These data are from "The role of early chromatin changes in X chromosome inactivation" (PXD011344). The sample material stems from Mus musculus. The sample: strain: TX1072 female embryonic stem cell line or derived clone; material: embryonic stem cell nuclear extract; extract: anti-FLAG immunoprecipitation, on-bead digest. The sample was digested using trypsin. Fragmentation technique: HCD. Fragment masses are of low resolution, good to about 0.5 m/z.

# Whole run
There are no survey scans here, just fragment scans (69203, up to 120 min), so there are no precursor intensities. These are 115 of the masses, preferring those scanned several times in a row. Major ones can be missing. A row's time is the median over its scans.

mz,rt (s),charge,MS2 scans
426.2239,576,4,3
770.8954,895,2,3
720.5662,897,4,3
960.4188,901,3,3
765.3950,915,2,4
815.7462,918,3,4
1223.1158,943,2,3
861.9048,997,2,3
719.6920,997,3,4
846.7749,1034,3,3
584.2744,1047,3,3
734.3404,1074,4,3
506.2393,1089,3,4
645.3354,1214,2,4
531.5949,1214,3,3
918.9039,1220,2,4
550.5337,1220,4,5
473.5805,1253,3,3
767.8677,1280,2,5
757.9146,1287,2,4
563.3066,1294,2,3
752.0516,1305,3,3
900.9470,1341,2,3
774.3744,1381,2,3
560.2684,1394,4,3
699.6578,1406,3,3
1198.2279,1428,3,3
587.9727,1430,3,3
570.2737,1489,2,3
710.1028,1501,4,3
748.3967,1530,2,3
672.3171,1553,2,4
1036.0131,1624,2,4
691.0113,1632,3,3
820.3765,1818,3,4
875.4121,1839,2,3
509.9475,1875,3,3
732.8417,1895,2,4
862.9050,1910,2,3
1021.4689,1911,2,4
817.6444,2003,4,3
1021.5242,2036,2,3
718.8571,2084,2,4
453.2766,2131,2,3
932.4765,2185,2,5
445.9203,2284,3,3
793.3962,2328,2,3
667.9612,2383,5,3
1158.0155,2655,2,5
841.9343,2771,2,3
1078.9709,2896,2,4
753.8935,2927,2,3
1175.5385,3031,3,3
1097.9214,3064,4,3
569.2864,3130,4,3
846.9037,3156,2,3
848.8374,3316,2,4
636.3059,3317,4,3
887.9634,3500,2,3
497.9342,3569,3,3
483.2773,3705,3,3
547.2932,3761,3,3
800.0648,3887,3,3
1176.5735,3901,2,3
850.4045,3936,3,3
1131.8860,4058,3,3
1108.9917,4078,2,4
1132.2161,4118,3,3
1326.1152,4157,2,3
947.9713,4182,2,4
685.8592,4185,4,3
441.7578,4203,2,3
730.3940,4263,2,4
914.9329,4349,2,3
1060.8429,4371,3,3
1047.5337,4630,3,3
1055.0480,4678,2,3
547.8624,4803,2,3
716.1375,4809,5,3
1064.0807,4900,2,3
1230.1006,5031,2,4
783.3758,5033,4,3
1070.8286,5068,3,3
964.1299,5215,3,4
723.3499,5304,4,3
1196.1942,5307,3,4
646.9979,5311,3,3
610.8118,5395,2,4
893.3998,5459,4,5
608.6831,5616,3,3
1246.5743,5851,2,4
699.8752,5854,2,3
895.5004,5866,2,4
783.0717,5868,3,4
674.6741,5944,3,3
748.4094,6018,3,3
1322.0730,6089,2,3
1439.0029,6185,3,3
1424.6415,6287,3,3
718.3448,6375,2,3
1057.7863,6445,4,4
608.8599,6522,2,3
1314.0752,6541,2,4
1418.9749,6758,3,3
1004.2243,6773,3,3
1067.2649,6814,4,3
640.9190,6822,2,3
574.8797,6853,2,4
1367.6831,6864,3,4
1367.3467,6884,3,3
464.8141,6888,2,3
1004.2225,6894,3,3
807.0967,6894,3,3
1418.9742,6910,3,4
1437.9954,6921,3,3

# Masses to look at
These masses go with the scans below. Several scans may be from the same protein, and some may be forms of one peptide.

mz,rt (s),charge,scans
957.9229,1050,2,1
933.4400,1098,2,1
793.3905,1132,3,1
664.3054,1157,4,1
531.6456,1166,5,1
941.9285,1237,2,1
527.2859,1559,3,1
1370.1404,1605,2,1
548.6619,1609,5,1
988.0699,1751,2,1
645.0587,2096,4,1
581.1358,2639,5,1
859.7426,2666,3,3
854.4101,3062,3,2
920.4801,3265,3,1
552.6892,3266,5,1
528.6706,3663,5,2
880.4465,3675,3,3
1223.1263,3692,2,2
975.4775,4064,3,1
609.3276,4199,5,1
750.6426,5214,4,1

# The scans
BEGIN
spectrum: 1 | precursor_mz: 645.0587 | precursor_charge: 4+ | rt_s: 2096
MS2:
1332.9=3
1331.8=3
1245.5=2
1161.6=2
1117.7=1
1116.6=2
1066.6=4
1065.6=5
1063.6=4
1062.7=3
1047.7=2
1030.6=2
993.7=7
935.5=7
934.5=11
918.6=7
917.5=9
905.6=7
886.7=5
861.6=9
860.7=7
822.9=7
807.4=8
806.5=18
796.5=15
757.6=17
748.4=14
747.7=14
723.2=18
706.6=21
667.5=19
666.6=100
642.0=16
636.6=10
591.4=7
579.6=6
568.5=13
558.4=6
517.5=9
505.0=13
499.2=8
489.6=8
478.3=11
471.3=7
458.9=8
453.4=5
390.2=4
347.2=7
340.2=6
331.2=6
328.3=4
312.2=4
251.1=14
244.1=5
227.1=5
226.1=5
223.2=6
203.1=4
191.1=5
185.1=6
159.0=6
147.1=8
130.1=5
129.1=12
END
Proposed peptides:
1) HLAAENRLTEM(ox)ETMQSQLMAEK, 95%
Source protein: Myosin-9 (Myh9, Q8VDD5)
Annotation:
706.6	b12++
806.5	y7
642.0	b11++
251.1	b2
505.0	b13+++
568.5	b10++
129.1	y1-H2O
478.3	y4
934.5	y8
917.5	y8-NH3
807.4	y7 iso1
147.1	y1
591.4	y5
935.5	y8 iso1
905.6	b8
347.2	y3
223.2	a2
453.4	b8++
1065.6	y9
1066.6	y9 iso1

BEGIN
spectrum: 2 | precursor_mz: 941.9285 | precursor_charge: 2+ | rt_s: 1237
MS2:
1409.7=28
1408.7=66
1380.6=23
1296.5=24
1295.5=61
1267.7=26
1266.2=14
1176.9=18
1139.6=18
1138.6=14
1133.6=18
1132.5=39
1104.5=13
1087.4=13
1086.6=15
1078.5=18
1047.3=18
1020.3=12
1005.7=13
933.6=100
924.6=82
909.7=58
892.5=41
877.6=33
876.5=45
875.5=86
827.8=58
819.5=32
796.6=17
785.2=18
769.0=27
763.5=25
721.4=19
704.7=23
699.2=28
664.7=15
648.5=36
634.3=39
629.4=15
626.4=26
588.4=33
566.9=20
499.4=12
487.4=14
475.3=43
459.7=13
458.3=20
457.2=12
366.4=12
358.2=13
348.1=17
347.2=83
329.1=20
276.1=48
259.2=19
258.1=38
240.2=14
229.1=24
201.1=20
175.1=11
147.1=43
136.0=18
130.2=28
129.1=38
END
Proposed peptides:
1) VEEEEERCQYLQAEK, 99%
Source protein: Myosin-9 (Myh9, Q8VDD5)
Annotation:
347.2	y3
1408.7	b11
1295.5	b10
827.8	y13++
276.1	y2
475.3	y4
147.1	y1
892.5	y14++
634.3	y10++
1132.5	b9
129.1	y1-H2O
648.5	b10++
588.4	y5
1409.7	b11 iso1
769.0	b12++
1267.7	y10
763.5	y12++
1296.5	b10 iso1
229.1	b2
1380.6	a11
458.3	y4-NH3
201.1	a2
329.1	y3-H2O
566.9	b9++
1133.6	b9 iso1
136.0	imm Y
1138.6	y9
1104.5	a9
358.2	b3
457.2	y4-H2O

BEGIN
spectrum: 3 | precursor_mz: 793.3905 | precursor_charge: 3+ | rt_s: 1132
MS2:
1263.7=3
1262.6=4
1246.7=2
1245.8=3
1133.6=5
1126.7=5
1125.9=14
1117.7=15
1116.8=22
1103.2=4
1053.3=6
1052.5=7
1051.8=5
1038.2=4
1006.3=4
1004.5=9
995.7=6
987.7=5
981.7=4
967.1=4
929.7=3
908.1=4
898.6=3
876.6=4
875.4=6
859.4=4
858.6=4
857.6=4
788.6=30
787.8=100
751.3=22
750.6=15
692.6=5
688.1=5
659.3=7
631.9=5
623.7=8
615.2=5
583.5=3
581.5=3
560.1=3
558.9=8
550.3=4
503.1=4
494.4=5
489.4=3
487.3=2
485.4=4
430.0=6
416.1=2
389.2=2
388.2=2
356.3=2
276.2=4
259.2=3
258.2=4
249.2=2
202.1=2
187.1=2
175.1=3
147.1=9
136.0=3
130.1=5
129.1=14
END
Proposed peptides:
1) NSFREQLEEEEEAKRNLEK, 99%
Source protein: Myosin-9 (Myh9, Q8VDD5)
Annotation:
1116.8	b18++ or y9
129.1	y1-H2O
1004.5	b8
147.1	y1
623.7	y10++
875.4	b7
995.7	b16++
987.7	y8
1133.6	b9
631.9	b10++
258.2	y2-H2O
276.2	y2
1262.6	b10
1263.7	b10 iso1
1245.8	y10
1246.7	y10 iso1
202.1	b2
487.3	b4-H2O

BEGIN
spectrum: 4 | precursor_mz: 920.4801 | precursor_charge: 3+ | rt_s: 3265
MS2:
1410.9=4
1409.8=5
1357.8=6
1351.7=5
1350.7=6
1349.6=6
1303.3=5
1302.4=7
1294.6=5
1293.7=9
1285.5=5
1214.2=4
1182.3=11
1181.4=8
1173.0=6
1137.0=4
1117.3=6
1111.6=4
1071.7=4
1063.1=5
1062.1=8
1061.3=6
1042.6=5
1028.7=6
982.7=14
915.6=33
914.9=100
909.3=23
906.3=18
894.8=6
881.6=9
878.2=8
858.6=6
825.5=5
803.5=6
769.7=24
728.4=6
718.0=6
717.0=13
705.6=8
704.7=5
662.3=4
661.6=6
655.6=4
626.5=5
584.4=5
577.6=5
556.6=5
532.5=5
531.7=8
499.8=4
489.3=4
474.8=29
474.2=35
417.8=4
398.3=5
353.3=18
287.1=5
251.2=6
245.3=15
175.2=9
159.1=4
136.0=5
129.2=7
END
Proposed peptides:
1) KIRELETQISELQEDLESERASR, 99%
Source protein: Myosin-9 (Myh9, Q8VDD5)
Annotation:
914.9	parent-H2O+++
474.2	y8++
769.7	b6
353.3	y6++
245.3	y2-NH3 or y4++
717.0	y12++
881.6	y15++
175.2	y1
1181.4	y20++
878.2	y22+++
705.6	y6
1117.3	y19++
398.3	b3
556.6	b9++
1214.2	b20++
1071.7	b18++
1111.6	b9
489.3	y4
417.8	y7++

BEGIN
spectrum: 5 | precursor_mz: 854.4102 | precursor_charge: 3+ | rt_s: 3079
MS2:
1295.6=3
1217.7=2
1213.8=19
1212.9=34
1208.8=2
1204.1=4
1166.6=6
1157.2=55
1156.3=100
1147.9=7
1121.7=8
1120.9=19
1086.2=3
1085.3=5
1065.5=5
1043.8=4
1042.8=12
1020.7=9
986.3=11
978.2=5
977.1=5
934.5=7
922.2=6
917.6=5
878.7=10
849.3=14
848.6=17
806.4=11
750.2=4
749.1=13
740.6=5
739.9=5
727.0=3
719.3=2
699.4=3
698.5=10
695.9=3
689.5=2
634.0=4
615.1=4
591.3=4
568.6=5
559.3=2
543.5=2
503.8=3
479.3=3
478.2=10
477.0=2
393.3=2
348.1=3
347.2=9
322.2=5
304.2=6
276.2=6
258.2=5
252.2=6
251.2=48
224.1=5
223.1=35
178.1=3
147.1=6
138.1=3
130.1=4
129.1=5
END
Relative to scan 1, this peptide measures about 16.00 Da lighter. The peaks in common include that scan's b2, y1, y3, y4, y5, y7, y8 and y9. Shifted by that mass, divided by the ion's charge: scan 1's b11++ to 634.0, b12++ to 698.5.
Proposed peptides:
1) HLAAENRLTEMETMQSQLMAEK, 99%
Source protein: Myosin-9 (Myh9, Q8VDD5)
Annotation:
1156.3	y20++
251.2	b2
223.1	a2
1212.9	y21++
1120.9	y19++
848.6	parent-H2O+++
749.1	b13++
1042.8	b18++
986.3	b17++
806.4	y7
478.2	y4
878.7	b15++
698.5	b12++
347.2	y3
1020.7	y17++
934.5	y8
304.2	b3-H2O
276.2	y2
147.1	y1
1166.6	y10
739.9	b13-H2O++
1065.5	y9
322.2	b3
129.1	y1-H2O
258.2	y2-H2O
634.0	b11++
591.3	y5
503.8	b9++
1295.6	y11
479.3	y4 iso1
719.3	y6
393.3	b4

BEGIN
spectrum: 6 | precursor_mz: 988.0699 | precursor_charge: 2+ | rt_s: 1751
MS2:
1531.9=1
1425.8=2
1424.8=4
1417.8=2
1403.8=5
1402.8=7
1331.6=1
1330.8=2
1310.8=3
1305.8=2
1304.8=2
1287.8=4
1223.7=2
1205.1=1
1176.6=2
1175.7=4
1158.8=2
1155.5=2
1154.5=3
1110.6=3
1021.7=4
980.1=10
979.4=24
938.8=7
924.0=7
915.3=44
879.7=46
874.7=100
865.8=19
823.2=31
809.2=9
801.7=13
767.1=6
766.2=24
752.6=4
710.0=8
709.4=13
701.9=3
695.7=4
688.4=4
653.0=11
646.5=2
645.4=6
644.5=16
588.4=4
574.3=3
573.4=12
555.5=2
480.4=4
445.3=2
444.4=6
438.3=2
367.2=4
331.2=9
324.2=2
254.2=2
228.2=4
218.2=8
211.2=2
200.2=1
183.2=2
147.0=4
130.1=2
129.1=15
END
Proposed peptides:
1) VKPLLNSIRHEDELLAK, 99%
Source protein: Myosin-9 (Myh9, Q8VDD5)
Annotation:
874.7	y15++
879.7	b15++
915.3	b16++
823.2	b14++
979.4	parent-H2O++
865.8	y15-H2O++ or b8
644.5	b11++
129.1	y1-H2O
573.4	y5
331.2	y3
218.2	y2
938.8	y16++
1402.8	b12
444.4	y4
1403.8	b12 iso1
1287.8	b11
1021.7	b9
1424.8	y12
147.0	y1
752.6	b7
688.4	y6
228.2	b2
1110.6	y9
574.3	y5 iso1
1310.8	y11
211.2	b2-NH3
1425.8	y12 iso1
1158.8	b10
438.3	b4
1223.7	y10
445.3	y4 iso1
1531.9	b13

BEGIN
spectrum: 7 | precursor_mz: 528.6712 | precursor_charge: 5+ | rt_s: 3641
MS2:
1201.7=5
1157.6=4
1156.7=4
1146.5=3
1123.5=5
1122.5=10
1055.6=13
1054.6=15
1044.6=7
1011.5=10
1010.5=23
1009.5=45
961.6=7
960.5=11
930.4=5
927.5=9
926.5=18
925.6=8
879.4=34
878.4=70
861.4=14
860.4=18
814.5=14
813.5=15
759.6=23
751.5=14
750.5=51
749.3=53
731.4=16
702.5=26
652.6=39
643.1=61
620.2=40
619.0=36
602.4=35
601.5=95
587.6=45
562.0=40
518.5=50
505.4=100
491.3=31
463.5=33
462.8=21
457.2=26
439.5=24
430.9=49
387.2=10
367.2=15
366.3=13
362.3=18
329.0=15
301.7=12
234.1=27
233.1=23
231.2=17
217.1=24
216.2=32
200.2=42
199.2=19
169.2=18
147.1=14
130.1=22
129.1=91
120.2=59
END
Proposed peptides:
1) KLLEDRVAEFTTNLMEEEEKSK, 99%
Source protein: Myosin-9 (Myh9, Q8VDD5)
Annotation:
505.4	y8++
601.5	b10++
129.1	y1-H2O
878.4	y7
643.1	b11-H2O++
120.2	imm F
749.3	y6
1009.5	y8
620.2	y5
562.0	y9++
619.0	y10++
879.4	y7 iso1
463.5	b8++
216.2	y2-H2O
491.3	y4
234.1	y2
702.5	b12++
759.6	b13++
860.4	y7-H2O
362.3	y3
731.4	y6-H2O
1054.6	b9
147.1	y1
1122.5	y9
925.6	b8
1123.5	y9 iso1
1201.7	b10

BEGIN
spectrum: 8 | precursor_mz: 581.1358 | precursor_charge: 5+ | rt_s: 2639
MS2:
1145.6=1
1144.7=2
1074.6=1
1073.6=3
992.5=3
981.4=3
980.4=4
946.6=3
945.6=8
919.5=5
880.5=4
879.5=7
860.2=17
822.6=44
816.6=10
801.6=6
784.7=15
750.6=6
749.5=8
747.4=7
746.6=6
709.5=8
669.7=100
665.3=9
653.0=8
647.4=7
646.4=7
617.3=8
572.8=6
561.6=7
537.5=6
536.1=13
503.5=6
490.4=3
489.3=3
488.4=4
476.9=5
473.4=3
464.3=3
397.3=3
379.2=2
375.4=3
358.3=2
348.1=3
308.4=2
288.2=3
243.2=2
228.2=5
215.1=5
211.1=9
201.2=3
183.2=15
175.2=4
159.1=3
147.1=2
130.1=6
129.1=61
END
Against scan 6, the neutral mass is about 926.52 Da heavier. Recurring here: scan 6's b2 and b15++. Moved by the same mass: that scan's y1 to 1073.6 (y9 here), y2 to 1144.7 (y10 here).
Proposed peptides:
1) VKPLLNSIRHEDELLAKEAELTKVR, 98%
Source protein: Myosin-9 (Myh9, Q8VDD5)
Annotation:
822.6	y21+++
860.2	y22+++
784.7	y20+++
816.6	y7
211.1	b2-NH3
665.3	b6
945.6	y8
879.5	b15++
537.5	y9++
503.5	y4
228.2	b2
175.2	y1
473.4	y8++
946.6	y8 iso1
1073.6	y9
1144.7	y10
1145.6	y10 iso1
1074.6	y9 iso1

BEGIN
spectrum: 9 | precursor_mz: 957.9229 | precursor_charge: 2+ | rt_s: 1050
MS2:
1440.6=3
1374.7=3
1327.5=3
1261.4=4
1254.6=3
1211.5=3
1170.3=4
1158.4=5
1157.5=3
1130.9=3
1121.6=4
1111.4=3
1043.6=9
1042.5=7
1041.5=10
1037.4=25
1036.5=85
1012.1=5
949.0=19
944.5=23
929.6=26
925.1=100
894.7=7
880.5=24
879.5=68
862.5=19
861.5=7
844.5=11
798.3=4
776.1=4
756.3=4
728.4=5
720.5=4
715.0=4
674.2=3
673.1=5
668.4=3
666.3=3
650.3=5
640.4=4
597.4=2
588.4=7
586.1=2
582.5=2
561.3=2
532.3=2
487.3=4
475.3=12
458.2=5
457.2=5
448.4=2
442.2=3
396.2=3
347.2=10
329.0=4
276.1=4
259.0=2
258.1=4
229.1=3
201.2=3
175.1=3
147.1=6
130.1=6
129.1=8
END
Compared with scan 2, this peptide measures about 31.99 Da heavier. Recurring here: scan 2's b2, y1, y2, y3 and y4. Shifted by that mass, divided by the ion's charge: that scan's b10 to 1327.5, b11 to 1440.6, y10++ to 650.3.
Proposed peptides:
1) VEEEEERC(diox)QYLQAEK, 85%
2) none of these, 15%
Source protein: Myosin-9 (Myh9, Q8VDD5)
Annotation:
1036.5	b8
879.5	y7
1037.4	b8 iso1
880.5	y7 iso1
949.0	parent-H2O++
862.5	y7-NH3
475.3	y4
347.2	y3
129.1	y1-H2O
861.5	y7-H2O
147.1	y1
650.3	y10++
458.2	y4-NH3
457.2	y4-H2O
715.0	y11++
258.1	y2-H2O
487.3	b4
276.1	y2
1327.5	b10
229.1	b2
201.2	a2
1440.6	b11

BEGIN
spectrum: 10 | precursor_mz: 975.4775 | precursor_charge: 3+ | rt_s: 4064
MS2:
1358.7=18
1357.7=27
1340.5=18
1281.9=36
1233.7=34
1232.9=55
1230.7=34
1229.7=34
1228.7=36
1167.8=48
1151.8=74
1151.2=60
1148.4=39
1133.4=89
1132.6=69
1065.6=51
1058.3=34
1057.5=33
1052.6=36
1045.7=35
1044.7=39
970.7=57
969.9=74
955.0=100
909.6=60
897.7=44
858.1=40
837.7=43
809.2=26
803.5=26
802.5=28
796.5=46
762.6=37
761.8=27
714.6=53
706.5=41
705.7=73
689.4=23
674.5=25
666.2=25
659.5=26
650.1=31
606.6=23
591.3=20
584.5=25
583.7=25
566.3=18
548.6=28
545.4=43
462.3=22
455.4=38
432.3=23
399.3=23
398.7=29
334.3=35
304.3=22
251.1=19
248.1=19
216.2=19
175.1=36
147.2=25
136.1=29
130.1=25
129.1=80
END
Proposed peptides:
1) FSKVEDMAELTC(triox)LNEASVLHNLKER, 80%
2) none of these, 20%
Source protein: Myosin-9 (Myh9, Q8VDD5), if the peptide is right
Annotation:
1133.4	b20++
705.7	y12++
1132.6	b10-H2O
909.6	y7
1167.8	y20++
796.5	y6
897.7	y23+++
837.7	y14++
545.4	y4
1044.7	y18++
1281.9	y22++
175.1	y1
398.7	y6++
548.6	y9++
761.8	y13++
659.5	y5
432.3	y3
689.4	b6-NH3
462.3	b4
304.3	y2
591.3	b5

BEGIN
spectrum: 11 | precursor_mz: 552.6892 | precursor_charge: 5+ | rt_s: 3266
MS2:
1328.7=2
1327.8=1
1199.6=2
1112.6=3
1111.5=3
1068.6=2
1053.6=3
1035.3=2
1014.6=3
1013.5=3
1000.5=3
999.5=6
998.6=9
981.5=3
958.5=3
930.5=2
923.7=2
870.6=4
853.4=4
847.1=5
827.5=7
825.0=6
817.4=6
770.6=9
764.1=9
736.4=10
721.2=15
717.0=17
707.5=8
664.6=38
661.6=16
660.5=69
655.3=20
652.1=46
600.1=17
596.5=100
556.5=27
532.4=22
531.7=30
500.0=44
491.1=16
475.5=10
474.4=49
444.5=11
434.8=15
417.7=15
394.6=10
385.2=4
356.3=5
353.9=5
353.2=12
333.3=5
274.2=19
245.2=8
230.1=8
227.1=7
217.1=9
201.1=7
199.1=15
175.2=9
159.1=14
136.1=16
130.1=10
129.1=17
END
The same neutral mass as scan 4, at another charge and at about the same time. Recurring here: scan 4's b9, b9++, y1, y6++, y7++, y8++ and y12++.
Proposed peptides:
1) KIRELETQISELQEDLESERASR, 99%
Source protein: Myosin-9 (Myh9, Q8VDD5)
Annotation:
596.5	y10++
660.5	y11++
474.4	y8++
500.0	b8++
664.6	b11++ or y17+++
531.7	y9++
556.5	b9++
655.3	b11-H2O++
600.1	b10++
717.0	y12++
417.7	y7++
721.2	b12++
353.2	y6++
175.2	y1
998.6	b8
707.5	y18+++
825.0	y14++
999.5	b8 iso1
817.4	y7-NH3
333.3	y3
385.2	b6++
853.4	b7-NH3
870.6	b7
1111.5	b9
981.5	b8-NH3
930.5	y8-NH3
1327.8	b11

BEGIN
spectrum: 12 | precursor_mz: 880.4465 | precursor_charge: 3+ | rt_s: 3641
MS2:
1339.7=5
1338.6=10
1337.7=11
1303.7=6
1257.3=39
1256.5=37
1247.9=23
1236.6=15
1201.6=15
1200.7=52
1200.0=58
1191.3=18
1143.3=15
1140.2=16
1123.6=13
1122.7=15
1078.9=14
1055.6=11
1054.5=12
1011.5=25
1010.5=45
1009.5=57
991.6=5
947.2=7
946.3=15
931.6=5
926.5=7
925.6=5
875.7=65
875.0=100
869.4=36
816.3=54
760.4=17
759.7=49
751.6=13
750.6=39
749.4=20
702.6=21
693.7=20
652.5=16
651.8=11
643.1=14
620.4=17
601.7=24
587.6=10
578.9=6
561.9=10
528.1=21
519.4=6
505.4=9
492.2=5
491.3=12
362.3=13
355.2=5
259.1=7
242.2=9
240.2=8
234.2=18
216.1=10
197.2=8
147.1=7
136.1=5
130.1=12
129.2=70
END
Same neutral mass as scan 7, at another charge and at about the same time. The peaks in common include scan 7's y3, y4, y5, y6, y8, y8++, y9 and y9++.
Proposed peptides:
1) KLLEDRVAEFTTNLMEEEEKSK, 99%
Source protein: Myosin-9 (Myh9, Q8VDD5)
Annotation:
129.2	y1-H2O
1200.0	y20++
1009.5	y8
816.3	b14++
759.7	b13++
750.6	b13-H2O++
1256.5	y21++
601.7	b10++
702.6	b12++
528.1	b9++
749.4	y6
693.7	b12-H2O++
234.2	y2
620.4	y5
760.4	b19+++
1143.3	y19++
1236.6	y10
1122.7	y9
946.3	b16++
643.1	b11-H2O++
1078.9	y18++
362.3	y3
1054.5	b9
491.3	y4
1337.7	y11
651.8	b11++
561.9	y9++
216.1	y2-H2O
1338.6	y11 iso1
242.2	b2
505.4	y8++
147.1	y1
355.2	b3
991.6	y8-H2O
925.6	b8

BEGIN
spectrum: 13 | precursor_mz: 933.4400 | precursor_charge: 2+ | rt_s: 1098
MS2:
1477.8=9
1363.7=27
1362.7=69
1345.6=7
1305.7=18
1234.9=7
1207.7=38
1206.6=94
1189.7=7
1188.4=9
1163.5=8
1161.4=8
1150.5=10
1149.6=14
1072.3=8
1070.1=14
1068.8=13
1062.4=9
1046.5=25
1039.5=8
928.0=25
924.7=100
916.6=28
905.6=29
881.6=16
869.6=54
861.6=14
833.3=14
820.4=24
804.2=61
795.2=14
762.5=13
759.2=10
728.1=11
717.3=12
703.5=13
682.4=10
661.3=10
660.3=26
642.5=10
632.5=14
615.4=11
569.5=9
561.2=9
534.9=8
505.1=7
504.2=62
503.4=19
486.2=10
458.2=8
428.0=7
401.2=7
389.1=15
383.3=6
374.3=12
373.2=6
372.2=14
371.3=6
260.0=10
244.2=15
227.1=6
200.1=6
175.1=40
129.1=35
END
Proposed peptides:
1) KMEDGVGCLETAEEAKR, 99%
Source protein: Myosin-9 (Myh9, Q8VDD5)
Annotation:
924.7	parent-H2O++
1206.6	y11
1362.7	y13
504.2	b4
804.2	y15++
869.6	y16++
175.1	y1
1207.7	y11 iso1
1363.7	y13 iso1
660.3	b6
1046.5	y9
820.4	b8
503.4	y4
1305.7	y12
389.1	b3
372.2	b3-NH3
1149.6	y10
703.5	y6
374.3	y3
717.3	b7
661.3	b6 iso1
260.0	b2
486.2	b4-H2O
1150.5	y10 iso1
561.2	b5
1477.8	y14
1062.4	b10
1163.5	b11
458.2	y8-H2O++ or b9-H2O++
505.1	b4 iso1
1189.7	y11-NH3
371.3	b3-H2O

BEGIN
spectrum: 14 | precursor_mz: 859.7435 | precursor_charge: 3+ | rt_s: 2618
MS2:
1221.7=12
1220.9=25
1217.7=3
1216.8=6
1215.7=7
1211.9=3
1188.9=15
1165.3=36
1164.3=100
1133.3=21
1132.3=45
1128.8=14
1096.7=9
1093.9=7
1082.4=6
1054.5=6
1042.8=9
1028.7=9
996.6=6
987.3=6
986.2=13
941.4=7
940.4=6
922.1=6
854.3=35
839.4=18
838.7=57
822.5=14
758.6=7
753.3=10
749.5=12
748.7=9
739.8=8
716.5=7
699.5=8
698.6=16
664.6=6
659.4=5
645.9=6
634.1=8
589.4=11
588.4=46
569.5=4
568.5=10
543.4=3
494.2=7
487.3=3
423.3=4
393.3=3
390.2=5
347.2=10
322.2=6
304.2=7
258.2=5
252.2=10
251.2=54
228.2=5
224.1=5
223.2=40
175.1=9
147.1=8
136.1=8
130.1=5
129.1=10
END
The same neutral mass as scan 1, at another charge, but 9 min later. A modification may sit on another residue here, which would move the fragments between the two sites. The peaks in common include that scan's b2, b10++, y1 and y3.
Proposed peptides:
1) HLAAENRLTEMETMQSQLM(ox)AEK, 95%
Source protein: Myosin-9 (Myh9, Q8VDD5)
Annotation:
1164.3	y20++
251.2	b2
223.2	a2
1220.9	y21++
698.6	b12++
1128.8	y19++
822.5	y7
986.2	b17++
568.5	b10++
129.1	y1-H2O
347.2	y3
1028.7	y17++
1042.8	b18++
748.7	b13++
634.1	b11++
147.1	y1
494.2	y4
922.1	b16++
322.2	b3
258.2	y2-H2O
393.3	b4

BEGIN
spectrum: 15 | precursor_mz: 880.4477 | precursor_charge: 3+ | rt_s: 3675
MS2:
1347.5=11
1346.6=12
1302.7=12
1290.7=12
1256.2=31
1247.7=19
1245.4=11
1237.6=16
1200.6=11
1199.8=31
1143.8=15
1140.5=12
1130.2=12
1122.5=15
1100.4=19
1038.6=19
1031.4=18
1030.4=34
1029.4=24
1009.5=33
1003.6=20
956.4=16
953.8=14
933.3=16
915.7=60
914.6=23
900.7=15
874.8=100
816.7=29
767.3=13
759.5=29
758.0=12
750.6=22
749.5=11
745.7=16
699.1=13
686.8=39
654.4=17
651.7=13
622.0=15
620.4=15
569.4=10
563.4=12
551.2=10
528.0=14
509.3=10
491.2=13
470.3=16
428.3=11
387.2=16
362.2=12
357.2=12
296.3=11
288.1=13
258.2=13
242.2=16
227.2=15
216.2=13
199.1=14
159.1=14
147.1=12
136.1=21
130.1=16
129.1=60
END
Same neutral mass as scan 7, at another charge. Shared peaks include scan 7's b13++, y1, y3, y4, y5, y6, y8 and y9.
Proposed peptides:
1) KLLEDRVAEFTTNLMEEEEKSK, 99%
Source protein: Myosin-9 (Myh9, Q8VDD5)
Annotation:
874.8	parent-H2O+++
129.1	y1-H2O
1009.5	y8
1199.8	y20++
1256.2	y21++
759.5	b13++
750.6	b13-H2O++
242.2	b2
620.4	y5
1122.5	y9
528.0	b9++
491.2	y4
216.2	y2-H2O
1302.7	b11
362.2	y3
147.1	y1
749.5	y6

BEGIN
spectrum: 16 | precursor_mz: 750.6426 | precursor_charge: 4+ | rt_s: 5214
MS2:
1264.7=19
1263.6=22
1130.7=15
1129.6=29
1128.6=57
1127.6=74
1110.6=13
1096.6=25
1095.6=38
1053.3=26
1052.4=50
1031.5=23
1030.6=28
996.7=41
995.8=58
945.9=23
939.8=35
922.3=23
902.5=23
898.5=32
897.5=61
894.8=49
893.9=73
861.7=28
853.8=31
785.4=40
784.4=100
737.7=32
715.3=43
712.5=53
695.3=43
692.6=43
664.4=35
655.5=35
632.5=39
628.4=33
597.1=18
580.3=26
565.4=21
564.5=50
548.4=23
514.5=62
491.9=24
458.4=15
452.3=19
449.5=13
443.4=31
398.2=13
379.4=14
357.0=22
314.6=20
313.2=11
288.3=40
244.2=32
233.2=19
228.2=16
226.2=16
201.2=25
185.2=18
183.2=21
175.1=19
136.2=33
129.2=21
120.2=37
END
Proposed peptides:
1) AGVLAHLEEERDLKITDVIIGFQACCR, 90%
Source protein: Myosin-9 (Myh9, Q8VDD5)
Annotation:
784.4	y7
897.5	y8
995.8	b18++
1052.4	b19++
785.4	y7 iso1
120.2	imm F
664.4	b18+++
898.5	y8 iso1
580.3	y5
945.9	b17++
902.5	b9-H2O
129.2	b2
452.3	y4
175.1	y1
228.2	b3
449.5	y8++
313.2	a4

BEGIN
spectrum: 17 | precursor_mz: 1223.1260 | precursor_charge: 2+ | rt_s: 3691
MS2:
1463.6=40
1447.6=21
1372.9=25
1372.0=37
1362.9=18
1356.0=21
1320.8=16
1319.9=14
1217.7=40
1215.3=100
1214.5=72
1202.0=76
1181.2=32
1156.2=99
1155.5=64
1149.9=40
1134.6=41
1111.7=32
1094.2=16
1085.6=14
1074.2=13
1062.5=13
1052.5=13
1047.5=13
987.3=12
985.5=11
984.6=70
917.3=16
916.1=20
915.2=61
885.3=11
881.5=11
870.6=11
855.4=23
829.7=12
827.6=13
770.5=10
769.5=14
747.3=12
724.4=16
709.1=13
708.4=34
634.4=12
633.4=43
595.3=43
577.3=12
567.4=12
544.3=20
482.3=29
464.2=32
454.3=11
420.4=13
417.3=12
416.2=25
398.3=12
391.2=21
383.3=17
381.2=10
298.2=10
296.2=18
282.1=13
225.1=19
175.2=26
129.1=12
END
Against scan 11, the neutral mass is about 314.17 Da lighter. The peaks in common include scan 11's b7, b9 and y1.
Proposed peptides:
1) KIRELETQISELQEDLESER, 90%
Source protein: Myosin-9 (Myh9, Q8VDD5)
Annotation:
1214.5	parent-H2O++
633.4	y5
1111.7	b9
175.2	y1
391.2	y3
1447.6	y12
225.1	b2-NH3
724.4	y12++
769.5	b6
634.4	y5 iso1
398.3	b3
870.6	b7
381.2	b3-NH3

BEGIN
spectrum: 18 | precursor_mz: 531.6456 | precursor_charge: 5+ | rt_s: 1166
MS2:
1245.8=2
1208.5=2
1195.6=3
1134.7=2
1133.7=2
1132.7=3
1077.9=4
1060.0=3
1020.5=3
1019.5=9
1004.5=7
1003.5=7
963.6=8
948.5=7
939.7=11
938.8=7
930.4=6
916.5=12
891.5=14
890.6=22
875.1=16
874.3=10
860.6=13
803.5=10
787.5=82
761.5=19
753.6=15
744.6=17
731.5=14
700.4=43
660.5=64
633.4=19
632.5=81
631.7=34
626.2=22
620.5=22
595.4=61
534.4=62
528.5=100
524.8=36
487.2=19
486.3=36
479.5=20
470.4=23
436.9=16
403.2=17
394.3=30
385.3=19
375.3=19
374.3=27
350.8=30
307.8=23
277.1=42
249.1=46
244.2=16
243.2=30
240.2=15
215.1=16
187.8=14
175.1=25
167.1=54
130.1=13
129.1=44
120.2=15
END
Proposed peptides:
1) QMEDEKNSFREQLEEEEEAKR, 99%
Source protein: Myosin-9 (Myh9, Q8VDD5)
Annotation:
528.5	parent-H2O^5
632.5	y5
486.3	b4-H2O or y4-NH3
374.3	y3
175.1	y1
890.6	y7 or y14++
761.5	y6 or b6
120.2	imm F
187.8	y3++
1019.5	y8
1020.5	y8 iso1
1132.7	y9
1133.7	y9 iso1

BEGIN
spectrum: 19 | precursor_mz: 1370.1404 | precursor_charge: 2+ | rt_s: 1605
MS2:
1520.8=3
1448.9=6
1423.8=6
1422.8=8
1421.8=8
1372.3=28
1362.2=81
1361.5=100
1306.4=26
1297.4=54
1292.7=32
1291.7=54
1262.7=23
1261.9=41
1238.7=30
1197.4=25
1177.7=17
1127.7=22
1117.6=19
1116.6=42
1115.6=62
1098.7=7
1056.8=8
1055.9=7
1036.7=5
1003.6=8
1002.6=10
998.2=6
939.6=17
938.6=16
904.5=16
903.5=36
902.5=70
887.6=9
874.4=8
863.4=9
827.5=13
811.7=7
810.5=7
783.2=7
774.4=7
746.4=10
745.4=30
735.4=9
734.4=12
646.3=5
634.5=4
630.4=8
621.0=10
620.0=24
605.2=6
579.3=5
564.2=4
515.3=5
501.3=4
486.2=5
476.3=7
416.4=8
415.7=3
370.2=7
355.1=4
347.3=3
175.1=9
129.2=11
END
Proposed peptides:
1) LKQMEDEKNSFREQLEEEEEAK, 99%
Source protein: Myosin-9 (Myh9, Q8VDD5)
Annotation:
1361.5	parent-H2O++
1297.4	b21++
1261.9	b20++
745.4	b6
1197.4	b19++
734.4	y6
129.2	y1-H2O
746.4	b6 iso1
1002.6	b8
863.4	y7
874.4	b7
630.4	b5
1003.6	b8 iso1
370.2	b3
476.3	y4
1098.7	b9-H2O
998.2	y16++
605.2	y5
501.3	b4
347.3	y3

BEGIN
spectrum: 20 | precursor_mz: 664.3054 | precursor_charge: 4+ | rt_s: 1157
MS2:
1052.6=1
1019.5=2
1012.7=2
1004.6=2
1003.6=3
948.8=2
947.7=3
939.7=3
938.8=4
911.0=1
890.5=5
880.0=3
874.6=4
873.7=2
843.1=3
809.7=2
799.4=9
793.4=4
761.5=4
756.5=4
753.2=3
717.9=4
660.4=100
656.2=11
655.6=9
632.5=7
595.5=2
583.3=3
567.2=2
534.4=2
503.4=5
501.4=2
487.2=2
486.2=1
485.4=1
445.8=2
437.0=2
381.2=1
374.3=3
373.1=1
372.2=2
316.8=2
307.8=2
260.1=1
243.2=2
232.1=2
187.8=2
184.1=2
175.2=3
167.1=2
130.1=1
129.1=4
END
The same neutral mass as scan 18, in a different charge state and at about the same time. The peaks in common include scan 18's y1, y3 and y5.
Proposed peptides:
1) QMEDEKNSFREQLEEEEEAKR, 99%
Source protein: Myosin-9 (Myh9, Q8VDD5)
Annotation:
799.4	y19+++
632.5	y5
503.4	y4
374.3	y3
175.2	y1
316.8	y5++

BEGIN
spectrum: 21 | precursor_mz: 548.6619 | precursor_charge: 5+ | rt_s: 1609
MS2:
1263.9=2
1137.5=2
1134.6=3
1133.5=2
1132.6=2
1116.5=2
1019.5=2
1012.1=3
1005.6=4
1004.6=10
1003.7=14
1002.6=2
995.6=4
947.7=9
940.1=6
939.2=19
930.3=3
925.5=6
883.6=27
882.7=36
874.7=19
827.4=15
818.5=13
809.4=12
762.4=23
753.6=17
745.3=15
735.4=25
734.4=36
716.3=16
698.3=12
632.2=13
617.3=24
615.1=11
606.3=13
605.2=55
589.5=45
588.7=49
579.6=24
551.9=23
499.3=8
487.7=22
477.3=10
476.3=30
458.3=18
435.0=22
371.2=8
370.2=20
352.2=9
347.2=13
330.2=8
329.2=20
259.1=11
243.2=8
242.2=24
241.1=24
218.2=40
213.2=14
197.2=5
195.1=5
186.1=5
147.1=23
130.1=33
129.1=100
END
The same neutral mass as scan 19, in a different charge state and at about the same time. The peaks in common include that scan's b3, b6, b8, y3, y4, y5 and y6.
Proposed peptides:
1) LKQMEDEKNSFREQLEEEEEAK, 99%
Source protein: Myosin-9 (Myh9, Q8VDD5)
Annotation:
129.1	y1-H2O
605.2	y5
588.7	b14+++
218.2	y2
734.4	y6
882.7	b14++
476.3	y4
242.2	b2
147.1	y1
329.2	y3-H2O
370.2	b3
939.2	b15++
716.3	y6-H2O
745.3	b6
1003.7	b16++
347.2	y3
606.3	y5 iso1
818.5	b13++
809.4	b13-H2O++
477.3	y4 iso1
352.2	b3-H2O
186.1	b3++
1002.6	b8
1116.5	b9

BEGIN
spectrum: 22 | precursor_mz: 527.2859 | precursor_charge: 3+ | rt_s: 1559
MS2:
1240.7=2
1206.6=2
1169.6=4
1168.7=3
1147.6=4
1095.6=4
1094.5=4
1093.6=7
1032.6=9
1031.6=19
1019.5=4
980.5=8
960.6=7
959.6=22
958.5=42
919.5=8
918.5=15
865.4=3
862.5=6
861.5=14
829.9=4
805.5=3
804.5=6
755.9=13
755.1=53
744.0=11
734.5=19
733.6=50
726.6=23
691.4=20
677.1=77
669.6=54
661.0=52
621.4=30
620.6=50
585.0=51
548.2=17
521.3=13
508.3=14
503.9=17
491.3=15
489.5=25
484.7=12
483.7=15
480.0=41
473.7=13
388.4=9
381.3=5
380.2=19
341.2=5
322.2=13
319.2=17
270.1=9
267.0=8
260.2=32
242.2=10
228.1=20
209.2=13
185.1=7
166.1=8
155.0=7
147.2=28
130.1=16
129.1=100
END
Proposed peptides:
1) AGVLAHLEEERDLK, 99%
Source protein: Myosin-9 (Myh9, Q8VDD5) (or a close relative)
Annotation:
129.1	b2
677.1	y11++
755.1	y13++
661.0	b12++
585.0	y9++
620.6	y10++
260.2	y2
147.2	y1
726.6	y12++
228.1	b3
1031.6	y8
503.9	y13+++
918.5	y7
242.2	y2-H2O
1032.6	y8 iso1
919.5	y7 iso1
341.2	b4
1168.7	y9

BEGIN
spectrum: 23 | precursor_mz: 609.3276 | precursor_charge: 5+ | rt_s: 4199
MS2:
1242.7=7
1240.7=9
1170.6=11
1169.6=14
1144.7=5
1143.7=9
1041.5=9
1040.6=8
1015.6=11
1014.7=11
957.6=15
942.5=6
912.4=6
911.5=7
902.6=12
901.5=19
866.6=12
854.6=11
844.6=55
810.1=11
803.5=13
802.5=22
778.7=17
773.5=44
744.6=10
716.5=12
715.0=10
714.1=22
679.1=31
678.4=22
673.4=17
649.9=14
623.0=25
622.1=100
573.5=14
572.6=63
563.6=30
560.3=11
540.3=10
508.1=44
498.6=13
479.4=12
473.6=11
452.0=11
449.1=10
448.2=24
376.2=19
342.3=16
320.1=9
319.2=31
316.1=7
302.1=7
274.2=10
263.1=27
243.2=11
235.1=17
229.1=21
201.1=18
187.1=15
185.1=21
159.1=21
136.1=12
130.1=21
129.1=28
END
Proposed peptides:
1) NGFEPASLKEEVGEEAIVELVENGKKVK, 99%
Source protein: Myosin-9 (Myh9, Q8VDD5)
Annotation:
622.1	y11++
572.6	y10++
844.6	b16++
508.1	y9++
319.2	b3
129.1	y1-H2O
448.2	b4
714.1	y13++
802.5	y7
901.5	y8
673.4	y6
778.7	y14++
803.5	y7 iso1
902.6	y8 iso1
1014.7	y9
810.1	y22+++
744.6	b14++
1240.7	y23-H2O++
1143.7	y10
302.1	b3-NH3
1144.7	y10 iso1

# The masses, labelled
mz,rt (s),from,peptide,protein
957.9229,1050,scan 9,VEEEEERC(diox)QYLQAEK,Myh9
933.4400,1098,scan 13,KMEDGVGCLETAEEAKR,Myh9
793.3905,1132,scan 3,NSFREQLEEEEEAKRNLEK,Myh9
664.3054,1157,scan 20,QMEDEKNSFREQLEEEEEAKR,Myh9
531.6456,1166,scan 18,QMEDEKNSFREQLEEEEEAKR,Myh9
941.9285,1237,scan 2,VEEEEERCQYLQAEK,Myh9
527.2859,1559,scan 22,AGVLAHLEEERDLK,Myh9 (or a close relative)
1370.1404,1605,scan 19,LKQMEDEKNSFREQLEEEEEAK,Myh9
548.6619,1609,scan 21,LKQMEDEKNSFREQLEEEEEAK,Myh9
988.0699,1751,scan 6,VKPLLNSIRHEDELLAK,Myh9
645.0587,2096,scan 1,HLAAENRLTEM(ox)ETMQSQLMAEK,Myh9
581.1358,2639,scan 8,VKPLLNSIRHEDELLAKEAELTKVR,Myh9
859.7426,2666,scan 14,HLAAENRLTEMETMQSQLM(ox)AEK,Myh9
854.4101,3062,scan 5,HLAAENRLTEMETMQSQLMAEK,Myh9
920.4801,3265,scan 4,KIRELETQISELQEDLESERASR,Myh9
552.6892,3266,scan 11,KIRELETQISELQEDLESERASR,Myh9
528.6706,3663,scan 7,KLLEDRVAEFTTNLMEEEEKSK,Myh9
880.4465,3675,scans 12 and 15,KLLEDRVAEFTTNLMEEEEKSK,Myh9
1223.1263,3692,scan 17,KIRELETQISELQEDLESER,Myh9
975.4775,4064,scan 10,FSKVEDMAELTC(triox)LNEASVLHNLKER (uncertain),"Myh9, if the peptide is right"
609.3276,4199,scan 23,NGFEPASLKEEVGEEAIVELVENGKKVK,Myh9
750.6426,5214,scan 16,AGVLAHLEEERDLKITDVIIGFQACCR,Myh9

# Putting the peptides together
- Scans 1, 2, 3, 4, 5, 6, 7, 8, 9, 11, 12, 13, 14, 15, 16, 17, 18, 19, 20, 21, 22 and 23: 14 peptides of Myosin-9 (Myh9, Q8VDD5). These scans cover residues 39-66, 765-791, 834-858, 861-882, 924-938, 995-1016, 1105-1127, 1331-1357 and 1372-1388 of its 1960 residues. 1 of the peptides could also come from a close relative. Scan 10 may belong here too.